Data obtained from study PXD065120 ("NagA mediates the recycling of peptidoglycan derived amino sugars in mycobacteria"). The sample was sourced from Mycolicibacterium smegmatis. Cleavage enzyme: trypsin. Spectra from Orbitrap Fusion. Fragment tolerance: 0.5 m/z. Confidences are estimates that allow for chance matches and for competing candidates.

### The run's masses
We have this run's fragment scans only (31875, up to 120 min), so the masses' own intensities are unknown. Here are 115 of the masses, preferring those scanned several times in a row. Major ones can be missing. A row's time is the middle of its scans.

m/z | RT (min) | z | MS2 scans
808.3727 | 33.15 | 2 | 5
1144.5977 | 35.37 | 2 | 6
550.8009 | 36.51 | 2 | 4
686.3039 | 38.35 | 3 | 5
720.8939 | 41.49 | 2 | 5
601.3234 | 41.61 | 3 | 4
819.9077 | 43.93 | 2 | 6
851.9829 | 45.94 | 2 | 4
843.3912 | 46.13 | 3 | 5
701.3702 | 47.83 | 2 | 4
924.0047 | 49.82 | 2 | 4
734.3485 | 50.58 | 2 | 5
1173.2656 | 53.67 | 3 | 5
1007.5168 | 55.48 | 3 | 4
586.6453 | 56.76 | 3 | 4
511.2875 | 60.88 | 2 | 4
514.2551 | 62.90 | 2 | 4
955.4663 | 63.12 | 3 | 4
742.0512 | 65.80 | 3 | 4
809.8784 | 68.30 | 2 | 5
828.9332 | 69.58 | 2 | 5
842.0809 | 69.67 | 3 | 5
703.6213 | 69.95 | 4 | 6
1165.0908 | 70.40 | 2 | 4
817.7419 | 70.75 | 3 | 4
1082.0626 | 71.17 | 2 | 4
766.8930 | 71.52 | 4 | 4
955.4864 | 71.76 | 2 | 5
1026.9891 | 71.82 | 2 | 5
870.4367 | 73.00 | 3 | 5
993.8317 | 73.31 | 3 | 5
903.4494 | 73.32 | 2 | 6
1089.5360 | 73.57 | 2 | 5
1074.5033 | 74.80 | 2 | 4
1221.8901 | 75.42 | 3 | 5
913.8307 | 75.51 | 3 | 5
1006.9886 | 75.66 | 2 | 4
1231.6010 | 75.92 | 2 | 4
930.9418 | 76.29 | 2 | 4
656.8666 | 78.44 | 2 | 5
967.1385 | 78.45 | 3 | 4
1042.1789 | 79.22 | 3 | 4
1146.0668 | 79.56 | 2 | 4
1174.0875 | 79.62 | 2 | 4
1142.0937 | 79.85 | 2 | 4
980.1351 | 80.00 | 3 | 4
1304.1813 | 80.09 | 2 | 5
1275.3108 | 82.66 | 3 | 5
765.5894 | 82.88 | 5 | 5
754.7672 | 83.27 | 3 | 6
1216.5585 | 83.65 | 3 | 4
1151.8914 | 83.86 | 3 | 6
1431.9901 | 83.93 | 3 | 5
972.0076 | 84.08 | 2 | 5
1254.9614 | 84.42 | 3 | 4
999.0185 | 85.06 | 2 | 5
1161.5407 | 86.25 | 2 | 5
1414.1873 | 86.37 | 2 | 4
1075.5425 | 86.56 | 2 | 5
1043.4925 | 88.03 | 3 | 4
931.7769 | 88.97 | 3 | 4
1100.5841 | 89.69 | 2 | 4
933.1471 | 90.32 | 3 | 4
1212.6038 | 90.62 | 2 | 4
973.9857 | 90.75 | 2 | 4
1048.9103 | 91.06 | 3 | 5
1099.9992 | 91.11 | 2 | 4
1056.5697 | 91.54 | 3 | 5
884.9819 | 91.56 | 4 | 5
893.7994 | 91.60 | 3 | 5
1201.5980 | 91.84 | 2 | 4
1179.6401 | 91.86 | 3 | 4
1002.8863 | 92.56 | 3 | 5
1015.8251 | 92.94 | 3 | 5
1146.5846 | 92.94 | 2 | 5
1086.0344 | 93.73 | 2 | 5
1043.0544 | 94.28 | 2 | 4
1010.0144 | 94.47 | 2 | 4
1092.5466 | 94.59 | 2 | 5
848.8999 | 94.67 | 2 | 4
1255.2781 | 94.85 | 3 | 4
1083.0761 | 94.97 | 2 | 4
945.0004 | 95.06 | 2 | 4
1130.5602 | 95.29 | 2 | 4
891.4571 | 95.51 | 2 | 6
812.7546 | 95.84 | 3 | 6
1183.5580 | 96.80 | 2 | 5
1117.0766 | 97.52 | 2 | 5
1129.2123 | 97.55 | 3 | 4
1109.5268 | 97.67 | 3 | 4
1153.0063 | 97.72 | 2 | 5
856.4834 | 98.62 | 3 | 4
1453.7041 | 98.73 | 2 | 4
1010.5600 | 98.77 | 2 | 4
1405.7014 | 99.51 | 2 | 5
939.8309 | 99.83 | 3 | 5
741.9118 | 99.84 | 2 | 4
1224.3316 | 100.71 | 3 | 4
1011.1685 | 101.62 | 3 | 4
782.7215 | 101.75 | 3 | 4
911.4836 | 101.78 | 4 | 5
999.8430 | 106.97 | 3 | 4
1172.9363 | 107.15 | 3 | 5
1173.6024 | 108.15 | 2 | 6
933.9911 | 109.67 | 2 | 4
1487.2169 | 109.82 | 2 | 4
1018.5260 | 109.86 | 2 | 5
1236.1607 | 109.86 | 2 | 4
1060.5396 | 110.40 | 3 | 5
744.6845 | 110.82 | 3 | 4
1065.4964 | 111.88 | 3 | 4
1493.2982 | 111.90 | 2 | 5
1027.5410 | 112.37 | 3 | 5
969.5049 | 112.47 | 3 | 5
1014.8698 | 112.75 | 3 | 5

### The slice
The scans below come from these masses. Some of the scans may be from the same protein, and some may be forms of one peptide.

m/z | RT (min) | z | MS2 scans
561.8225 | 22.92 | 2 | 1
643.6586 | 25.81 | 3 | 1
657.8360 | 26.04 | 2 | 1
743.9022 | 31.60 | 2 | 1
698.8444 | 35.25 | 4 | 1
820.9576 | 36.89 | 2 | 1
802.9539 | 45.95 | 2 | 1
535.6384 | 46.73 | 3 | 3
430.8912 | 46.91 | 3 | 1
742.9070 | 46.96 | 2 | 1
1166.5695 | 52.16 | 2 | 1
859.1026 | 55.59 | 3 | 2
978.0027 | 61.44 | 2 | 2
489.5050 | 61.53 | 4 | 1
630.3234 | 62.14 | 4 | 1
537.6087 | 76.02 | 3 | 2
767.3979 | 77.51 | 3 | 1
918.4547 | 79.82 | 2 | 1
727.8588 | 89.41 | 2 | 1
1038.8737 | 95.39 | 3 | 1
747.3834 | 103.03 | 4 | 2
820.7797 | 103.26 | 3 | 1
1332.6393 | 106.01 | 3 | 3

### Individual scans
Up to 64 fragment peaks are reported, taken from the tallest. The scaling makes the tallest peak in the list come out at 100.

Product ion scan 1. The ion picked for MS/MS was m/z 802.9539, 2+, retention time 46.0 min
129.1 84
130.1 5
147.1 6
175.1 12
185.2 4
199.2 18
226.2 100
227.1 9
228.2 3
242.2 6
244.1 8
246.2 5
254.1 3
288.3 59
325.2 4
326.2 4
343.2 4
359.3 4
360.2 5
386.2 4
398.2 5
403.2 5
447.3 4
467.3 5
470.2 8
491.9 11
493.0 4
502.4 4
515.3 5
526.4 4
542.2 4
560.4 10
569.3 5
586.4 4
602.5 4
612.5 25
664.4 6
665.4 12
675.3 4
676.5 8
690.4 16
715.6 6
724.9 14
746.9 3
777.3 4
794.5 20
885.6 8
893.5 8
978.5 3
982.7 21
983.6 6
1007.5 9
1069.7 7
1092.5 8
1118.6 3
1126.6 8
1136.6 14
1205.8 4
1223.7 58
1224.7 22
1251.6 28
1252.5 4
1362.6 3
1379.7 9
Shortlist: {"GVPKPGSPPLDLSNVK": 0.99}
Fragment annotation: 226.2 (a3), 129.1 (a2), 1223.7 (y12), 612.5 (y12++), 1224.7 (y12 iso1), 982.7 (y9), 724.9 (y14++), 491.9 (y9++), 560.4 (y5), 885.6 (y8), 676.5 (y13++), 1126.6 (y11), 1069.7 (y10), 983.6 (y9 iso1), 147.1 (y1), 360.2 (y3), 246.2 (y2), 1205.8 (y12-H2O), 675.3 (y6), 343.2 (y3-NH3), 447.3 (y4), 254.1 (b3)

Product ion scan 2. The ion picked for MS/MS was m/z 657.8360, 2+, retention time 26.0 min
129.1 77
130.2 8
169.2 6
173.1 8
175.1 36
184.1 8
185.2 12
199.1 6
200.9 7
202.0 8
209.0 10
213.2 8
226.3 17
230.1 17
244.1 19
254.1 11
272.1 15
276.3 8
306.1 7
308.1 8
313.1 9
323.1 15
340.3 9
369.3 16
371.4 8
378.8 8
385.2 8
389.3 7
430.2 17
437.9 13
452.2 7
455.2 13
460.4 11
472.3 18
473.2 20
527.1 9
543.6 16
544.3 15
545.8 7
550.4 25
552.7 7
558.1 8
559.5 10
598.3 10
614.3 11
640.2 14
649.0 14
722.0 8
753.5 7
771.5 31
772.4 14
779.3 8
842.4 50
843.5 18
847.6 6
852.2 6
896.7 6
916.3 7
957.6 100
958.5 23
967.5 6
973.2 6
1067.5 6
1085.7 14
Shortlist: {"NDKDADPVAITR": 0.98}
Fragment annotation: 957.6 (y9), 842.4 (y8), 175.1 (y1), 771.5 (y7), 958.5 (y9 iso1), 473.2 (b4), 843.5 (y8 iso1), 230.1 (b2), 543.6 (y10++), 544.3 (b5), 1085.7 (y10), 772.4 (y7 iso1), 649.0 (p-H2O++), 455.2 (b4-H2O), 460.4 (y4), 559.5 (y5), 213.2 (b2-NH3), 276.3 (y2), 202.0 (a2), 378.8 (b7++), 389.3 (y3), 753.5 (y7-H2O)

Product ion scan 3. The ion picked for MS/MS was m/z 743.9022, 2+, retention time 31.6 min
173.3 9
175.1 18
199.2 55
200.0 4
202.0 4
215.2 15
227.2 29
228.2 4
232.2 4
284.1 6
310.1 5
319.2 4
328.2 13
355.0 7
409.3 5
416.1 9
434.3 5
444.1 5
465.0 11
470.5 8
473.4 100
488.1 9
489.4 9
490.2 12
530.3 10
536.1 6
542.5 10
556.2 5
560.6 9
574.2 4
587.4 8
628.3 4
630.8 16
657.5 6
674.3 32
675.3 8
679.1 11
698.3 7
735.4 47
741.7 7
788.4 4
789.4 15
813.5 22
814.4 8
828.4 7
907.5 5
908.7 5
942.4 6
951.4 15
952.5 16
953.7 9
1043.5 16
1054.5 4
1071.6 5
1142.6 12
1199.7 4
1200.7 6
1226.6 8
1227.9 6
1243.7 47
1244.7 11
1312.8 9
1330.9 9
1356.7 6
Shortlist: {"IITVDRDQLNSGR": 0.99}
Fragment annotation: 473.4 (y8++), 199.2 (a2), 1243.7 (y11-NH3), 735.4 (p-H2O++), 674.3 (y6), 227.2 (b2), 813.5 (b7), 175.1 (y1), 630.8 (y11++), 1043.5 (y9-NH3), 789.4 (y7), 328.2 (b3), 1142.6 (y10-NH3), 1244.7 (y11-NH3 iso1), 542.5 (b5), 1312.8 (b12), 416.1 (y4-NH3), 814.4 (b7 iso1), 675.3 (y6 iso1), 698.3 (b6), 1356.7 (y12-NH3), 409.3 (b4-H2O), 310.1 (b3-H2O), 319.2 (y3), 232.2 (y2), 1054.5 (b9)

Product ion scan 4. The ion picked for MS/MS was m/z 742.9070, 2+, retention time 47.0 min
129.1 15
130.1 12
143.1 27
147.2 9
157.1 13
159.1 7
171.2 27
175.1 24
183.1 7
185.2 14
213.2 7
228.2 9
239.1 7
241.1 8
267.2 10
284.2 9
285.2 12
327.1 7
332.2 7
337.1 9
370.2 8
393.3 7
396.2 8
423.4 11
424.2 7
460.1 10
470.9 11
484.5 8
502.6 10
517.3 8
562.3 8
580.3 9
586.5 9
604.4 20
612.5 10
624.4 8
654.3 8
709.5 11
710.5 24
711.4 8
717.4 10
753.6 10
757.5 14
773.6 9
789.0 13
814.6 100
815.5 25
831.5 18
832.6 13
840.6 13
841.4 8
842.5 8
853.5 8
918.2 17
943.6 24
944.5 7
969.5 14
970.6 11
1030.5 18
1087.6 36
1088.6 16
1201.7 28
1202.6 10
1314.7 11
Shortlist: {"AVLNGSEPISAATVR": 0.99}
Fragment annotation: 814.6 (y8), 1087.6 (y11), 1201.7 (y12), 143.1 (a2), 171.2 (b2), 815.5 (y8 iso1), 943.6 (y9), 175.1 (y1), 604.4 (y6), 1030.5 (y10), 1088.6 (y11 iso1), 157.1 (y1-H2O), 1314.7 (y13), 717.4 (y7), 1202.6 (y12 iso1), 284.2 (b3), 853.5 (a9), 517.3 (y5), 654.3 (b7-NH3), 944.5 (y9 iso1)

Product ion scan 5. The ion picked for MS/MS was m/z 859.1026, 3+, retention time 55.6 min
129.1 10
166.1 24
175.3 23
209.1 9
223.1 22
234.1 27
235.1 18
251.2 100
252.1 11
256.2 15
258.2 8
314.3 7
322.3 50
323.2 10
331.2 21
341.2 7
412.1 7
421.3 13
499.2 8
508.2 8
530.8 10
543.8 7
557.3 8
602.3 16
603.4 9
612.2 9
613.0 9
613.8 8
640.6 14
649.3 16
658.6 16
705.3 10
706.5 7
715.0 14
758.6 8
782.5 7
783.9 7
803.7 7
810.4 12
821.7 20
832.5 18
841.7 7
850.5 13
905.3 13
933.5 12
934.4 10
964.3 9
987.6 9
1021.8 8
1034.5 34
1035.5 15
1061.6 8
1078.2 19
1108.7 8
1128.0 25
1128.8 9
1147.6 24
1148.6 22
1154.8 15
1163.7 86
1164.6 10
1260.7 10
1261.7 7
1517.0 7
Shortlist: {"LHAVLDNC[Carbamidomethyl]HPSAILTTTEAAEGVR": 0.99}
Fragment annotation: 251.2 (b2), 322.3 (b3), 1034.5 (y10), 1128.0 (y21++), 1147.6 (y11), 166.1 (y3++), 175.3 (y1), 223.1 (a2), 331.2 (y3), 821.7 (y23+++ or b15++), 1078.2 (y20++), 832.5 (y8), 658.6 (b12++), 649.3 (b6 or b12-H2O++), 602.3 (y6), 1035.5 (y10 iso1), 256.2 (y2-H2O), 715.0 (b13++), 421.3 (b4), 933.5 (y9), 1260.7 (y12), 530.8 (b9++), 987.6 (b18++), 964.3 (y18++), 758.6 (y15++), 1021.8 (y19++), 1261.7 (y12 iso1), 314.3 (y3-NH3)

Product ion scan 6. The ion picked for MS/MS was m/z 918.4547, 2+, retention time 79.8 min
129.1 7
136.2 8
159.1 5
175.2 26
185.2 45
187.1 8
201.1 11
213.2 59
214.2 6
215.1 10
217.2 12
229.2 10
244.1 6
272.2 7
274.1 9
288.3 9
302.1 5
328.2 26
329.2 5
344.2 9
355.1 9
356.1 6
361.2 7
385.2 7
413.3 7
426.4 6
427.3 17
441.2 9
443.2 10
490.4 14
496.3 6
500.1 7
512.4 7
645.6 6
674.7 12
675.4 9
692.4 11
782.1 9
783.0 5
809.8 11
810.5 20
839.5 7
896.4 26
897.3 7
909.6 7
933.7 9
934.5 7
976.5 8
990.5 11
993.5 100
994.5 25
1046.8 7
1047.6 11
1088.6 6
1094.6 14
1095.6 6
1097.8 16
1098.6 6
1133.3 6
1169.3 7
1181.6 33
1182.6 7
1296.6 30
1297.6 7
Shortlist: {"VLVDLDSTPGFSDESVR": 0.99}
Fragment annotation: 993.5 (y9), 213.2 (b2), 185.2 (a2), 1181.6 (y11), 1296.6 (y12), 175.2 (y1), 896.4 (y8), 994.5 (y9 iso1), 427.3 (b4), 1094.6 (y10), 490.4 (y4), 692.4 (y6), 344.2 (y3-NH3), 675.4 (y6-NH3), 274.1 (y2), 976.5 (y9-NH3), 512.4 (a5), 897.3 (y8 iso1), 361.2 (y3), 909.6 (p-H2O++), 1182.6 (y11 iso1), 1297.6 (y12 iso1), 839.5 (y7), 1095.6 (y10 iso1)

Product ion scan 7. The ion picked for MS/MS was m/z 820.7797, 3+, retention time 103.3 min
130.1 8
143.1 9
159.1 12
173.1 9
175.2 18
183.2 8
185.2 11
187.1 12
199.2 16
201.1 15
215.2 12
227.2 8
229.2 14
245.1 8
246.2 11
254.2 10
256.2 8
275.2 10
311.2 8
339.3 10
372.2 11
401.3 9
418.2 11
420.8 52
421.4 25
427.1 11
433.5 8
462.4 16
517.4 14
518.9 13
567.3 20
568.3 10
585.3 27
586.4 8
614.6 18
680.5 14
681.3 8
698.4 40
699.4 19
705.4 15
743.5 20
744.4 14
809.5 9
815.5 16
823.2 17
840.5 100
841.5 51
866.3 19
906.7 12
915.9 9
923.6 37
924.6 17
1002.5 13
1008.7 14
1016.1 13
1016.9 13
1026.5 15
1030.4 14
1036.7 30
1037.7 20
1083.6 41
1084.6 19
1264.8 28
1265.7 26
Shortlist: {"RLWELPAGLLDLGGEPPEVTAAR": 0.99}
Fragment annotation: 840.5 (y8), 420.8 (y8++), 841.5 (y8 iso1), 1083.6 (y11), 698.4 (b5), 923.6 (b8), 1036.7 (b9), 1264.8 (b11), 585.3 (b4), 1265.7 (b11 iso1), 567.3 (b4-H2O), 1037.7 (b9 iso1), 743.5 (y7), 1084.6 (y11 iso1), 699.4 (b5 iso1), 175.2 (y1), 924.6 (b8 iso1), 462.4 (b8++), 1026.5 (y10), 680.5 (b5-H2O or b12-H2O++), 517.4 (y5), 518.9 (b9++), 159.1 (imm. W), 372.2 (y7++), 418.2 (y4), 246.2 (y2), 401.3 (y4-NH3), 586.4 (b4 iso1), 433.5 (b7++)

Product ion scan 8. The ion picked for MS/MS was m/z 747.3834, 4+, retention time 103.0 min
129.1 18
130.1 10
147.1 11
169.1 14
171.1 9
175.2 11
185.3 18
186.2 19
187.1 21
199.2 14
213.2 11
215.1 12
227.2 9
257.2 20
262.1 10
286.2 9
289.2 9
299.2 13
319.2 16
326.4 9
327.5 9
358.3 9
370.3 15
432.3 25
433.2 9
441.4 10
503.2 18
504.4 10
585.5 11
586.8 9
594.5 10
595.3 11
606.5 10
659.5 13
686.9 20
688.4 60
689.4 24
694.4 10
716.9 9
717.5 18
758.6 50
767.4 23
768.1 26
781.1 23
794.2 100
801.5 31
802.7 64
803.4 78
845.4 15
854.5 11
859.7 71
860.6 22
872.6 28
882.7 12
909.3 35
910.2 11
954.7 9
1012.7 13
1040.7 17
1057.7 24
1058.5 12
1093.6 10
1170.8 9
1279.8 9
Shortlist: {"GDIEIEGHHTVEDTAIVLGQALGQALGDK": 0.99}
Fragment annotation: 794.2 (b15-H2O++), 859.7 (b16++), 802.7 (b15++), 688.4 (y7), 758.6 (y22+++ or b14-H2O++), 909.3 (b17++ or b27+++), 801.5 (y8), 872.6 (y9), 432.3 (y4), 689.4 (y7 iso1), 1057.7 (y11), 767.4 (b14++ or b22+++), 503.2 (y5), 129.1 (y1-H2O), 319.2 (y3), 659.5 (b12++), 1058.5 (y11 iso1), 854.5 (y9-H2O), 147.1 (y1), 1093.6 (b21++), 262.1 (y2), 716.9 (b13++), 433.2 (y4 iso1), 286.2 (b3), 1170.8 (y12)

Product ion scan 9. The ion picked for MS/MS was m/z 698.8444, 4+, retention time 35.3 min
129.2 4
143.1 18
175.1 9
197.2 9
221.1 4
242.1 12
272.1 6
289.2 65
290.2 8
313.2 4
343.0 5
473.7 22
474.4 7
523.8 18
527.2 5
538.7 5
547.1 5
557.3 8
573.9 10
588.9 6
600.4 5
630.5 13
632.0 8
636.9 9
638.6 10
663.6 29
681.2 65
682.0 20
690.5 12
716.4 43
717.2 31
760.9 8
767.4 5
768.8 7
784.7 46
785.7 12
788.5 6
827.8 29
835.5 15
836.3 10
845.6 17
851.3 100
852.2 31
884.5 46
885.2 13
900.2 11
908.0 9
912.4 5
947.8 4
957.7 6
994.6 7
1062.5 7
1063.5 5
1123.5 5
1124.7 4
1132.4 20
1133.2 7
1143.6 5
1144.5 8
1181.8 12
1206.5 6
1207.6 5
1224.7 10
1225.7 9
Shortlist: {"AAVAEARPLDETHATLAEAGEREDNR": 0.99}
Fragment annotation: 851.3 (y23+++), 289.2 (y2), 681.2 (b13++), 884.5 (y24+++), 784.7 (y21+++ or y14++), 716.4 (y13++), 827.8 (y22+++), 473.7 (y8++), 523.8 (y14+++), 143.1 (b2), 835.5 (y15++ or b24+++), 630.5 (y11++), 242.1 (b3), 900.2 (y16++), 1224.7 (b12), 573.9 (y10++), 175.1 (y1), 908.0 (y25+++), 1225.7 (b12 iso1), 557.3 (y15+++), 760.9 (y20+++), 994.6 (b10), 1062.5 (y19++), 272.1 (y2-NH3), 957.7 (y17++), 1206.5 (b12-H2O), 1123.5 (b11), 767.4 (b15++), 313.2 (b4), 1124.7 (b11 iso1)

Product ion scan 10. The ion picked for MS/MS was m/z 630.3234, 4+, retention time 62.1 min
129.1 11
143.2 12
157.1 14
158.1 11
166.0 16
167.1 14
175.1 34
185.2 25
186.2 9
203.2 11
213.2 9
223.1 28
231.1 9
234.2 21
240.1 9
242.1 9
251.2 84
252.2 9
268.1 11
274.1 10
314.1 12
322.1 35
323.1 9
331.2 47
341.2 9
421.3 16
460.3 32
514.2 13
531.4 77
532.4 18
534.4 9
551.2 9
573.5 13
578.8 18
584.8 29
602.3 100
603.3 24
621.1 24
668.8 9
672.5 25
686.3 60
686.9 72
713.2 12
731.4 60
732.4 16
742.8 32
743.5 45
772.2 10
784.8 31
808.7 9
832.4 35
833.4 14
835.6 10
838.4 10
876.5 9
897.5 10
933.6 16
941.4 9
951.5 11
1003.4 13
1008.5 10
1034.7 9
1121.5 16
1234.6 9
Against scan 5, this peptide measures about 57.02 Da lighter. Recurring here: that scan's b2, b3, b4, y1, y3, y6 and y8. Shifted by that mass, divided by the ion's charge: scan 5's b13++ to 686.3.
Shortlist: {"LHAVLDNCHPSAILTTTEAAEGVR": 0.99}
Fragment annotation: 602.3 (y6), 251.2 (b2), 531.4 (y5), 731.4 (y7), 686.3 (b13++), 331.2 (y3), 832.4 (y8), 322.1 (b3), 175.1 (y1), 460.3 (y4), 742.8 (b14++), 223.1 (a2), 603.3 (y6 iso1), 532.4 (y5 iso1), 732.4 (y7 iso1), 421.3 (b4), 157.1 (y1-H2O), 833.4 (y8 iso1), 1003.4 (b9), 838.4 (a8), 274.1 (y2), 534.4 (b5)

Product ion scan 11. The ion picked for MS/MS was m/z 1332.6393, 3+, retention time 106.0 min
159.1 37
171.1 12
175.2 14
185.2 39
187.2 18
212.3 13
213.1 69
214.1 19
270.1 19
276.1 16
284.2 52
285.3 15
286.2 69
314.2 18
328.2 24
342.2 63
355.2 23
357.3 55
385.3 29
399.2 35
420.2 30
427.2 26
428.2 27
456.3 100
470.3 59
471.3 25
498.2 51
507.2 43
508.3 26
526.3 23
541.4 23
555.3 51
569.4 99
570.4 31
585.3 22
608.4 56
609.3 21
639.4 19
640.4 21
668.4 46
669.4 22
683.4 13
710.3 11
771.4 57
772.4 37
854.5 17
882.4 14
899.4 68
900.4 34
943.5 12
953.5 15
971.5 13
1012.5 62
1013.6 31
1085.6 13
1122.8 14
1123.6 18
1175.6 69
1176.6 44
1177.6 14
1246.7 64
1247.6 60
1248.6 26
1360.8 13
Shortlist: {"VIAVDAVPDDVASTWVNPDEPDETTIAYLQYTSGSTR": 0.90}
Fragment annotation: 569.4 (b6), 213.1 (b2), 1175.6 (y10), 899.4 (y8), 1246.7 (y11), 1012.5 (y9), 1247.6 (y11 iso1), 771.4 (y7), 608.4 (y6), 284.2 (b3), 498.2 (b5), 668.4 (b7), 1176.6 (y10 iso1), 507.2 (y5), 185.2 (a2), 159.1 (imm. W), 772.4 (y7 iso1), 900.4 (y8 iso1), 1013.6 (y9 iso1), 570.4 (b6 iso1), 420.2 (y4), 669.4 (b7 iso1), 609.3 (y6 iso1), 276.1 (y2), 1122.8 (y20++), 175.2 (y1), 882.4 (y8-NH3)

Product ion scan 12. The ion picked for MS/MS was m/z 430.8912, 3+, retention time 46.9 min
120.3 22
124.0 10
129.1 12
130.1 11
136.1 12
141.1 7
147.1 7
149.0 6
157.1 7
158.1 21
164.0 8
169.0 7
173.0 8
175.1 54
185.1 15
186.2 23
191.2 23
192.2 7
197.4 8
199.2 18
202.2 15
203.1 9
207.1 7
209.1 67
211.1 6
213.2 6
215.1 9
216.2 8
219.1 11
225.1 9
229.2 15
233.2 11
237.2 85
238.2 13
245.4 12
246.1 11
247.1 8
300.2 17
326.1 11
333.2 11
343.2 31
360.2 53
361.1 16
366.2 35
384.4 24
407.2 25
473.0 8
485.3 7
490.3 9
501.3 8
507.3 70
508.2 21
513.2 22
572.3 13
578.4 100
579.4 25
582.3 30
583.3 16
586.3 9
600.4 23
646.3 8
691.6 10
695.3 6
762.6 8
Shortlist: {"HVFESLAFNAR": 0.99}
Fragment annotation: 578.4 (y5), 237.2 (b2), 507.3 (y4), 209.1 (a2), 175.1 (y1), 360.2 (y3), 366.2 (b3-H2O), 343.2 (y3-NH3), 582.3 (b5-H2O), 579.4 (y5 iso1), 600.4 (b5), 513.2 (b4), 508.2 (y4 iso1), 361.1 (y3 iso1), 229.2 (y2-NH3), 246.1 (y2), 490.3 (y4-NH3), 485.3 (a4), 157.1 (y1-H2O), 695.3 (b6-H2O)

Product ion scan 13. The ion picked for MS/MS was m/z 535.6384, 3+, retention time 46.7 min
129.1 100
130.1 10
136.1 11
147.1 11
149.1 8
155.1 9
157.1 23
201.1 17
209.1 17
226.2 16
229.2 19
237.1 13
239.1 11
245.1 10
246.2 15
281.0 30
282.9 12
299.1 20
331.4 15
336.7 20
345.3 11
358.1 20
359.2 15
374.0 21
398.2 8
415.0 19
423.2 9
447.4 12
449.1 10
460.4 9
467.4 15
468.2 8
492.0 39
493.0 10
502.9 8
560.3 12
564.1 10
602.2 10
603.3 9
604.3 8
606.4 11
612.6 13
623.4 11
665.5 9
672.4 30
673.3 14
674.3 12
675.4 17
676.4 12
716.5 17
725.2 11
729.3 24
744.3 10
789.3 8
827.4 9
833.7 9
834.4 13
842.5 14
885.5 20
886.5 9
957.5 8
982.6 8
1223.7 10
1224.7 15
The same neutral mass as scan 1, in a different charge state. Shared peaks include that scan's y5, y6, y8, y9, y9++, y12, y12++ and y14++.
Shortlist: {"GVPKPGSPPLDLSNVK": 0.99}
Fragment annotation: 129.1 (a2 or y1-H2O), 492.0 (y9++), 157.1 (b2), 885.5 (y8), 229.2 (y2-NH3), 675.4 (y6), 226.2 (a3), 246.2 (y2), 612.6 (y12++), 560.3 (y5), 447.4 (y4), 623.4 (b7 or b13++), 725.2 (y14++), 147.1 (y1), 606.4 (b7-NH3), 1223.7 (y12), 564.1 (y11++), 886.5 (y8 iso1), 982.6 (y9)

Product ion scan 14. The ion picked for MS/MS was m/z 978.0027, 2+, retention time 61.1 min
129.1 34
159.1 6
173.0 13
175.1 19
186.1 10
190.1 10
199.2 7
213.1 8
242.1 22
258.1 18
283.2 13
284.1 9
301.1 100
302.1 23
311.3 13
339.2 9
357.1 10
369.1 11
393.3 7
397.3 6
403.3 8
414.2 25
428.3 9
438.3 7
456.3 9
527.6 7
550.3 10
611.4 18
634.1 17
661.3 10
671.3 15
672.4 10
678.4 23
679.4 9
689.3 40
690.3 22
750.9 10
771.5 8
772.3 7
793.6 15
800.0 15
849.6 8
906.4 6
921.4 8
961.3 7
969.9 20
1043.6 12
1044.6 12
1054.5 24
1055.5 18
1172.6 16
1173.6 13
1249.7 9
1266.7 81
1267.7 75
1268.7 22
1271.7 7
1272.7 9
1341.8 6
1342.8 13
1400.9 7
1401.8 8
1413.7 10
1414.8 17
Shortlist: {"DGQIKFPDGSSIVAHVER": 0.99}
Fragment annotation: 301.1 (b3), 1266.7 (y12), 1267.7 (y12 iso1), 689.3 (b6), 414.2 (b4), 1054.5 (y10), 690.3 (b6 iso1), 175.1 (y1), 1055.5 (y10 iso1), 611.4 (y5), 634.1 (y12++), 671.3 (b6-H2O), 283.2 (b3-H2O), 173.0 (b2), 1413.7 (y13), 661.3 (a6), 771.5 (y14++), 403.3 (y3), 397.3 (b4-NH3)

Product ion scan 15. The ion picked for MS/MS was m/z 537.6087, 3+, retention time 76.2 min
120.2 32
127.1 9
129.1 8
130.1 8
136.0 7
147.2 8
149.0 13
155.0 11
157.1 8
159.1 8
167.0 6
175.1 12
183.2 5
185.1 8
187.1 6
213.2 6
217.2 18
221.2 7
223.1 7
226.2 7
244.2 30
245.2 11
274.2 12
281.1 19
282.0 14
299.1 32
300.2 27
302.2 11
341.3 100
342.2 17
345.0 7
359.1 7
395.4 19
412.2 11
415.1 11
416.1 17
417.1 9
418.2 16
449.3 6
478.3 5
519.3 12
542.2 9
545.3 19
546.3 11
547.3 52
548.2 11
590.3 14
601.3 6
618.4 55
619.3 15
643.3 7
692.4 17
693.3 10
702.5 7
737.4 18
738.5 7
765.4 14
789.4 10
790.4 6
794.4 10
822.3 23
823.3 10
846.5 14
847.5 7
Shortlist: {"RFNEAFGPFGFPPK": 0.99}
Fragment annotation: 341.3 (y3), 618.4 (b5), 547.3 (b4), 120.2 (imm. F), 244.2 (y2), 822.3 (b7), 395.4 (y7++), 545.3 (y5), 737.4 (a6), 692.4 (y6), 418.2 (b3), 619.3 (b5 iso1), 765.4 (b6), 846.5 (y8), 590.3 (a5), 274.2 (b4++), 519.3 (a4), 548.2 (b4 iso1), 412.2 (b7++), 823.3 (b7 iso1), 789.4 (y7), 693.3 (y6 iso1), 147.2 (y1), 129.1 (a1 or y1-H2O), 226.2 (y2-H2O), 847.5 (y8 iso1), 790.4 (y7 iso1), 601.3 (b5-NH3)

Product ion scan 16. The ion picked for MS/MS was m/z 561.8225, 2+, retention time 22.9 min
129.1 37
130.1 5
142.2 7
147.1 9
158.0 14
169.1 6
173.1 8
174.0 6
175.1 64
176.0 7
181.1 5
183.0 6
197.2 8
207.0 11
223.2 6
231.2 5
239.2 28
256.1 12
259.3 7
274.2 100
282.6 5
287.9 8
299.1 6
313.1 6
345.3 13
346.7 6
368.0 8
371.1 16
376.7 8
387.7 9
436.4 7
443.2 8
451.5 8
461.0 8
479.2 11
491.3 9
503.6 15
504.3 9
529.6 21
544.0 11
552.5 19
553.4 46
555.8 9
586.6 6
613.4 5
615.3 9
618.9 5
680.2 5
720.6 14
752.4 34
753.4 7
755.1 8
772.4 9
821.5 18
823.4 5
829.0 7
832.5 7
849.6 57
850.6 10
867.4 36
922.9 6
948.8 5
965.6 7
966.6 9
Shortlist: {"VRDHVLEVR": 0.99}
Fragment annotation: 274.2 (y2), 175.1 (y1), 849.6 (b7), 867.4 (y7), 752.4 (y6), 239.2 (b2-NH3), 371.1 (b3), 720.6 (b6), 158.0 (y1-NH3), 256.1 (b2), 850.6 (b7 iso1), 491.3 (b4-NH3), 615.3 (y5), 376.7 (y6++), 753.4 (y6 iso1), 832.5 (b7-NH3)

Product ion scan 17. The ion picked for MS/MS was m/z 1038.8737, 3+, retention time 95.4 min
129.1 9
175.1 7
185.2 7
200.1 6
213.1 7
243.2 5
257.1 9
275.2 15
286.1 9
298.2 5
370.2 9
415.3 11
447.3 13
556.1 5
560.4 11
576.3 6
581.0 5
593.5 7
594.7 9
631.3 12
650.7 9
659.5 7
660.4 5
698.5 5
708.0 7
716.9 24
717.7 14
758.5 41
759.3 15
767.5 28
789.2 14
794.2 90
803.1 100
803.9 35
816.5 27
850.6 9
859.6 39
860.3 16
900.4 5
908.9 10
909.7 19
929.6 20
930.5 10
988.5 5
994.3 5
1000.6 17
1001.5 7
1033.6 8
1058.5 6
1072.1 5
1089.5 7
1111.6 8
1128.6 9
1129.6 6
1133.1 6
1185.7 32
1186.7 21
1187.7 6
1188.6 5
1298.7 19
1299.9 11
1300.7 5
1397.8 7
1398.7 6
Against scan 8, the neutral mass is about 128.09 Da heavier. Recurring here: that scan's b3, b12++, b13++, b15++ and b16++. Moved by the same mass: that scan's y1 to 275.2 (y2 here), y3 to 447.3 (y4 here), y4 to 560.4 (y5 here), y5 to 631.3 (y6 here), y7 to 816.5 (y8 here).
Shortlist: {"GDIEIEGHHTVEDTAIVLGQALGQALGDKK": 0.99}
Fragment annotation: 803.1 (b15++), 794.2 (b15-H2O++), 758.5 (b14-H2O++), 859.6 (b16++), 1185.7 (y12), 767.5 (b14++), 816.5 (y8), 716.9 (b13++), 1186.7 (y12 iso1), 929.6 (y9), 1298.7 (y13), 1000.6 (y10), 275.2 (y2), 447.3 (y4), 631.3 (y6), 415.3 (b4), 1299.9 (y13 iso1), 560.4 (y5), 908.9 (b17++), 930.5 (y9 iso1), 286.1 (b3), 129.1 (y1-H2O), 850.6 (b16-H2O++), 1128.6 (y11), 1111.6 (y11-NH3), 659.5 (b12++), 1397.8 (y14), 1001.5 (y10 iso1), 593.5 (y12++), 1089.5 (b10), 1129.6 (y11 iso1), 1058.5 (b20++), 1133.1 (y22++), 1398.7 (y14 iso1), 988.5 (b9), 994.3 (b19++)

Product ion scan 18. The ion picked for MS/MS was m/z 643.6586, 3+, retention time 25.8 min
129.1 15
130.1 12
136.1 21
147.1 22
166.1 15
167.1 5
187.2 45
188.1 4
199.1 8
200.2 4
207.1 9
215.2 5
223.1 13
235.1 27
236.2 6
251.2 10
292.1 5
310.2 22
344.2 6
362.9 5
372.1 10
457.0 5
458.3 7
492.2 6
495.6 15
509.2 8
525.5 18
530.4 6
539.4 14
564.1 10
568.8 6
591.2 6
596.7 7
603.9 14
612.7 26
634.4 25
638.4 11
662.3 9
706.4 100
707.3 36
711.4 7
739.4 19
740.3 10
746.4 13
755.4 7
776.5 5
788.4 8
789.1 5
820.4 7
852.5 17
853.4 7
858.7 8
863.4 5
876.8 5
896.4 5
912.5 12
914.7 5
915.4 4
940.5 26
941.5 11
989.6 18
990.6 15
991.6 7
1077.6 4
Shortlist: {"TLYGRDPHHITEAQYK": 0.99}
Fragment annotation: 706.4 (b6), 187.2 (a2), 707.3 (b6 iso1), 940.5 (b8), 612.7 (y10++), 310.2 (y2), 147.1 (y1), 136.1 (imm. Y), 739.4 (y6), 989.6 (y8), 852.5 (y7), 495.6 (y8++), 129.1 (y1-H2O), 539.4 (b9++), 746.4 (b13++), 941.5 (b8 iso1), 638.4 (y5), 740.3 (y6 iso1), 564.1 (y9++), 853.4 (y7 iso1), 530.4 (b9-H2O++), 914.7 (y15++), 215.2 (b2), 776.5 (y13++), 1077.6 (b9)

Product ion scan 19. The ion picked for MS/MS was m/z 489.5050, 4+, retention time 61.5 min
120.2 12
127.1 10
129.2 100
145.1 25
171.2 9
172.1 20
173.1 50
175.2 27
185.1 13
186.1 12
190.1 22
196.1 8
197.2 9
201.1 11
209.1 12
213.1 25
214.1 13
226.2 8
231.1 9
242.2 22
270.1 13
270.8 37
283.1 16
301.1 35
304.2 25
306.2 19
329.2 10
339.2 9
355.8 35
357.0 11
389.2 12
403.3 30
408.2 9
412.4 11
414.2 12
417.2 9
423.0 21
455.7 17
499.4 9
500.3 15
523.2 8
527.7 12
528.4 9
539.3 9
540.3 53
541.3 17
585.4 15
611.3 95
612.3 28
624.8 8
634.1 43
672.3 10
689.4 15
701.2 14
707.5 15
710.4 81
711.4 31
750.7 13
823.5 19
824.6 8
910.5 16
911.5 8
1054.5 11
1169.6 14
Same neutral mass as scan 14, in a different charge state and at about the same time. Recurring here: scan 14's b3, b4, b6, y1, y3, y5, y10 and y12++.
Shortlist: {"DGQIKFPDGSSIVAHVER": 0.99}
Fragment annotation: 611.3 (y5), 710.4 (y6), 540.3 (y4), 173.1 (b2), 634.1 (y12++), 270.8 (y4++), 355.8 (y6++), 301.1 (b3), 711.4 (y6 iso1), 403.3 (y3), 612.3 (y5 iso1), 175.2 (y1), 304.2 (y2), 145.1 (a2), 306.2 (y5++), 823.5 (y7), 455.7 (y8++), 541.3 (y4 iso1), 910.5 (y8), 283.1 (b3-H2O), 689.4 (b6), 585.4 (y11++), 707.5 (y13++), 1169.6 (y11), 414.2 (b4), 120.2 (imm. F), 527.7 (y10++), 412.4 (y7++), 1054.5 (y10), 672.3 (b6-NH3), 499.4 (y9++), 911.5 (y8 iso1), 624.8 (y12-H2O++), 824.6 (y7 iso1)

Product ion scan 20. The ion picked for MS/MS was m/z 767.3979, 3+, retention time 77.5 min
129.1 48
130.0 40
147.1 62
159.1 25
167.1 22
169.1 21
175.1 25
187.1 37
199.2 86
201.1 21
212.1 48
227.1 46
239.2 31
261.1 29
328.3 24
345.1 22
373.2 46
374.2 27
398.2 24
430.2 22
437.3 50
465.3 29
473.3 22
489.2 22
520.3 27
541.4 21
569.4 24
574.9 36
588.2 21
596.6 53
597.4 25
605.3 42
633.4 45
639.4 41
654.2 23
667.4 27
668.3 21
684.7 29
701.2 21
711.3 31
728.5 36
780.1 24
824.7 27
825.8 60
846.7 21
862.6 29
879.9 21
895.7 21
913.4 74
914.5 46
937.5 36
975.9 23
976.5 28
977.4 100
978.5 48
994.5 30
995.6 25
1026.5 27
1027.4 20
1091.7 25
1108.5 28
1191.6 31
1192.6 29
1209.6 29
Shortlist: {"IITHPNFNGNTLDNDIM[Oxidation]LIK selected as M+1": 0.90}
Fragment annotation: 977.4 (y8), 199.2 (a2), 147.1 (y1), 596.6 (y10++), 129.1 (y1-H2O), 978.5 (y8 iso1), 227.1 (b2), 373.2 (y3), 633.4 (y5), 605.3 (b11++), 187.1 (y3++), 937.5 (b8), 1191.6 (y10), 994.5 (b9), 465.3 (b4), 1192.6 (y10 iso1), 1209.6 (b11), 862.6 (y7), 976.5 (b9-H2O), 1108.5 (b10), 520.3 (y4), 328.3 (b3)

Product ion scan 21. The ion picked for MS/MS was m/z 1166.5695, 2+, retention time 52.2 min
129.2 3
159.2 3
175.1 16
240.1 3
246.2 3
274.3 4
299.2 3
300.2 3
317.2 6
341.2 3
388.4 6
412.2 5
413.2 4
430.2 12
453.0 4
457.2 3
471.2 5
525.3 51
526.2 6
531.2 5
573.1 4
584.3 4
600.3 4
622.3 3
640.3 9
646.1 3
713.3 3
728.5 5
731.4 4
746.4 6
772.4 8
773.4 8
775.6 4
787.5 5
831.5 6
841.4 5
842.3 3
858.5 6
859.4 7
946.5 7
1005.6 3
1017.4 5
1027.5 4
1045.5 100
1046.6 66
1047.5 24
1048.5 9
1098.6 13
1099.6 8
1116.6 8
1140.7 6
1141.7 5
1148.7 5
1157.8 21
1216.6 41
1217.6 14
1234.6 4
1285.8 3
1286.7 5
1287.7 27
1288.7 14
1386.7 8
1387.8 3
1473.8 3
Shortlist: {"KEGDTGGTISVAPNFAFDHAAAR": 0.99}
Fragment annotation: 1045.5 (b11), 1046.6 (b11 iso1), 525.3 (y5), 1216.6 (y11), 1287.7 (y12), 1157.8 (p-H2O++), 175.1 (y1), 1217.6 (y11 iso1), 1288.7 (y12 iso1), 1098.6 (b12-H2O), 430.2 (b4), 640.3 (y6), 1386.7 (y13), 1116.6 (b12), 946.5 (b10), 859.4 (b9), 317.2 (y3), 388.4 (y4), 858.5 (y8), 526.2 (y5 iso1), 831.5 (a9), 746.4 (b8), 787.5 (y7), 412.2 (b4-H2O), 531.2 (b5), 1027.5 (b11-H2O), 1473.8 (y14), 1387.8 (y13 iso1), 240.1 (b2-H2O), 299.2 (y3-H2O), 1005.6 (y9), 246.2 (y2), 622.3 (y6-H2O)

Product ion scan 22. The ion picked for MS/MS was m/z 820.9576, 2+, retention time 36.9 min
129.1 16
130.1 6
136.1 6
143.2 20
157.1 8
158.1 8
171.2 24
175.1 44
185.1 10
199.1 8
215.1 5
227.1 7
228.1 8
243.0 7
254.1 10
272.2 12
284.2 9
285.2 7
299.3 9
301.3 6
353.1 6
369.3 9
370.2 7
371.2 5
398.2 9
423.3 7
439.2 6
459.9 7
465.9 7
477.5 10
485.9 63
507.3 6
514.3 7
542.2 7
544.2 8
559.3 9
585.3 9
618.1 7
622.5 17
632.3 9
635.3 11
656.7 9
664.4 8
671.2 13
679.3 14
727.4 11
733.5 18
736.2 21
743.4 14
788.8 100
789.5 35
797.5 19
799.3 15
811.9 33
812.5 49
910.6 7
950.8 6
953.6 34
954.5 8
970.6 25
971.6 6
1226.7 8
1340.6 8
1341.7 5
Relative to scan 4, the neutral mass is about 156.10 Da heavier. Recurring here: that scan's b2, b3 and y1. Moved by the same mass: that scan's y8 to 970.6 (y9 here).
Shortlist: {"AVLNGSEPISAATVRR": 0.90}
Fragment annotation: 485.9 (y9++), 175.1 (y1), 953.6 (y9-NH3), 811.9 (p-H2O++), 970.6 (y9), 171.2 (b2), 736.2 (y14++), 143.2 (a2), 622.5 (y12++), 679.3 (y13++), 743.4 (y7-NH3), 671.2 (b7), 398.2 (b4), 284.2 (b3), 157.1 (y1-H2O), 1226.7 (y12-NH3), 1340.6 (y13-NH3), 954.5 (y9-NH3 iso1), 542.2 (b6), 971.6 (y9 iso1), 1341.7 (y13-NH3 iso1)

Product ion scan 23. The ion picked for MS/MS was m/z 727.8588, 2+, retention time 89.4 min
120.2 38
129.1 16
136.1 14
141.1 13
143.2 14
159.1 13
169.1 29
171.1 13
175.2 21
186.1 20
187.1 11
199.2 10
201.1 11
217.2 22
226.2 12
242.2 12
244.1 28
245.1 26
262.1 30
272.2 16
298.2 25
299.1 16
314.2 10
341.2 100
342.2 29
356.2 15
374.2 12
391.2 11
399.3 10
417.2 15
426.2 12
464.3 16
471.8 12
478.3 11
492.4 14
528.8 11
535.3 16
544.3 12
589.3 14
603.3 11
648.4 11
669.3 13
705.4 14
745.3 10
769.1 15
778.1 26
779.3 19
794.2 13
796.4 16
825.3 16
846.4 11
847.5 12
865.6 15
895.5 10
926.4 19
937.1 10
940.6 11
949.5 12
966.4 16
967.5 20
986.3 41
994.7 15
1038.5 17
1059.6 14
Compared with scan 15, the neutral mass is about 156.10 Da lighter. The peaks in common include scan 15's y3 and y8. Moved by the same mass: scan 15's b3 to 262.1 (b2 here), b4 to 391.2 (b3 here).
Shortlist: {"FNEAFGPFGFPPK": 0.99}
Fragment annotation: 341.2 (y3), 262.1 (b2), 244.1 (y2 or b2-H2O), 967.5 (b9), 129.1 (y1-H2O), 949.5 (b9-H2O), 374.2 (b3-NH3), 226.2 (y2-H2O), 648.4 (b6-H2O), 846.4 (y8), 391.2 (b3), 745.3 (b7-H2O)

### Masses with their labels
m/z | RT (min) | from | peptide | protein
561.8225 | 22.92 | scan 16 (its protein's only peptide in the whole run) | VRDHVLEVR | Lipid/polyisoprenoid-binding YceI-like domain-containing protein (I7FCG1) (rests on one peptide)
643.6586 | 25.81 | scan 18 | TLYGRDPHHITEAQYK | hisB
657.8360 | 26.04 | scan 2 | NDKDADPVAITR | SGNH hydrolase-type esterase domain-containing protein (A0QY05)
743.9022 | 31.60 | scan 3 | IITVDRDQLNSGR | fadD32
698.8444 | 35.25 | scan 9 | AAVAEARPLDETHATLAEAGEREDNR | SUF system FeS assembly protein (I7G8I2)
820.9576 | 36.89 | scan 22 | AVLNGSEPISAATVRR | fadD32
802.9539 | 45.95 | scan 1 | GVPKPGSPPLDLSNVK | fadD32
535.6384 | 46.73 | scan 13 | GVPKPGSPPLDLSNVK | fadD32
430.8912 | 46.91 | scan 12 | HVFESLAFNAR | hisB
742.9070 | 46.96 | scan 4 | AVLNGSEPISAATVR | fadD32
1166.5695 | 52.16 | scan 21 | KEGDTGGTISVAPNFAFDHAAAR | fadD32
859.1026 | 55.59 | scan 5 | LHAVLDNC[Carbamidomethyl]HPSAILTTTEAAEGVR | fadD32
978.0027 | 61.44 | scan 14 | DGQIKFPDGSSIVAHVER | fadD32
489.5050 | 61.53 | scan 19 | DGQIKFPDGSSIVAHVER | fadD32
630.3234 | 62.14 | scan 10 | LHAVLDNCHPSAILTTTEAAEGVR | fadD32
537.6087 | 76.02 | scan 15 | RFNEAFGPFGFPPK | fadD32
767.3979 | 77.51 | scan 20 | IITHPNFNGNTLDNDIM[Oxidation]LIK selected as M+1 | Trypsin (P00761) of Sus scrofa, a contaminant
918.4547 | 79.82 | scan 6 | VLVDLDSTPGFSDESVR | NTP pyrophosphohydrolase including oxidative damage repair enzymes (I7G3I3)
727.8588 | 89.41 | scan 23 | FNEAFGPFGFPPK | fadD32
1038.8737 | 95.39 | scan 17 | GDIEIEGHHTVEDTAIVLGQALGQALGDKK | hisB
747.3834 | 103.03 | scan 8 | GDIEIEGHHTVEDTAIVLGQALGQALGDK | hisB
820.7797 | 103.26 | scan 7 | RLWELPAGLLDLGGEPPEVTAAR | NTP pyrophosphohydrolase including oxidative damage repair enzymes (I7G3I3)
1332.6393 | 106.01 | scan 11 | VIAVDAVPDDVASTWVNPDEPDETTIAYLQYTSGSTR | fadD32

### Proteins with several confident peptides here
- Scans 1, 3, 4, 5, 10, 11, 13, 14, 15, 19, 21, 22 and 23: 10 peptides of Long-chain-fatty-acid--AMP ligase FadD32 (fadD32, A0R618). These scans cover residues 10-27, 119-142, 156-192, 270-337 and 363-375 of its 630 residues.
- Scans 6 and 7: 2 peptides of NTP pyrophosphohydrolase including oxidative damage repair enzymes (MSMEI_3655, I7G3I3). These scans cover residues 70-92 and 107-123 of its 206 residues.
- Scans 8, 12, 17 and 18: 4 peptides of Imidazoleglycerol-phosphate dehydratase (hisB, A0QX83). These scans cover residues 62-91, 148-158 and 165-180 of its 206 residues.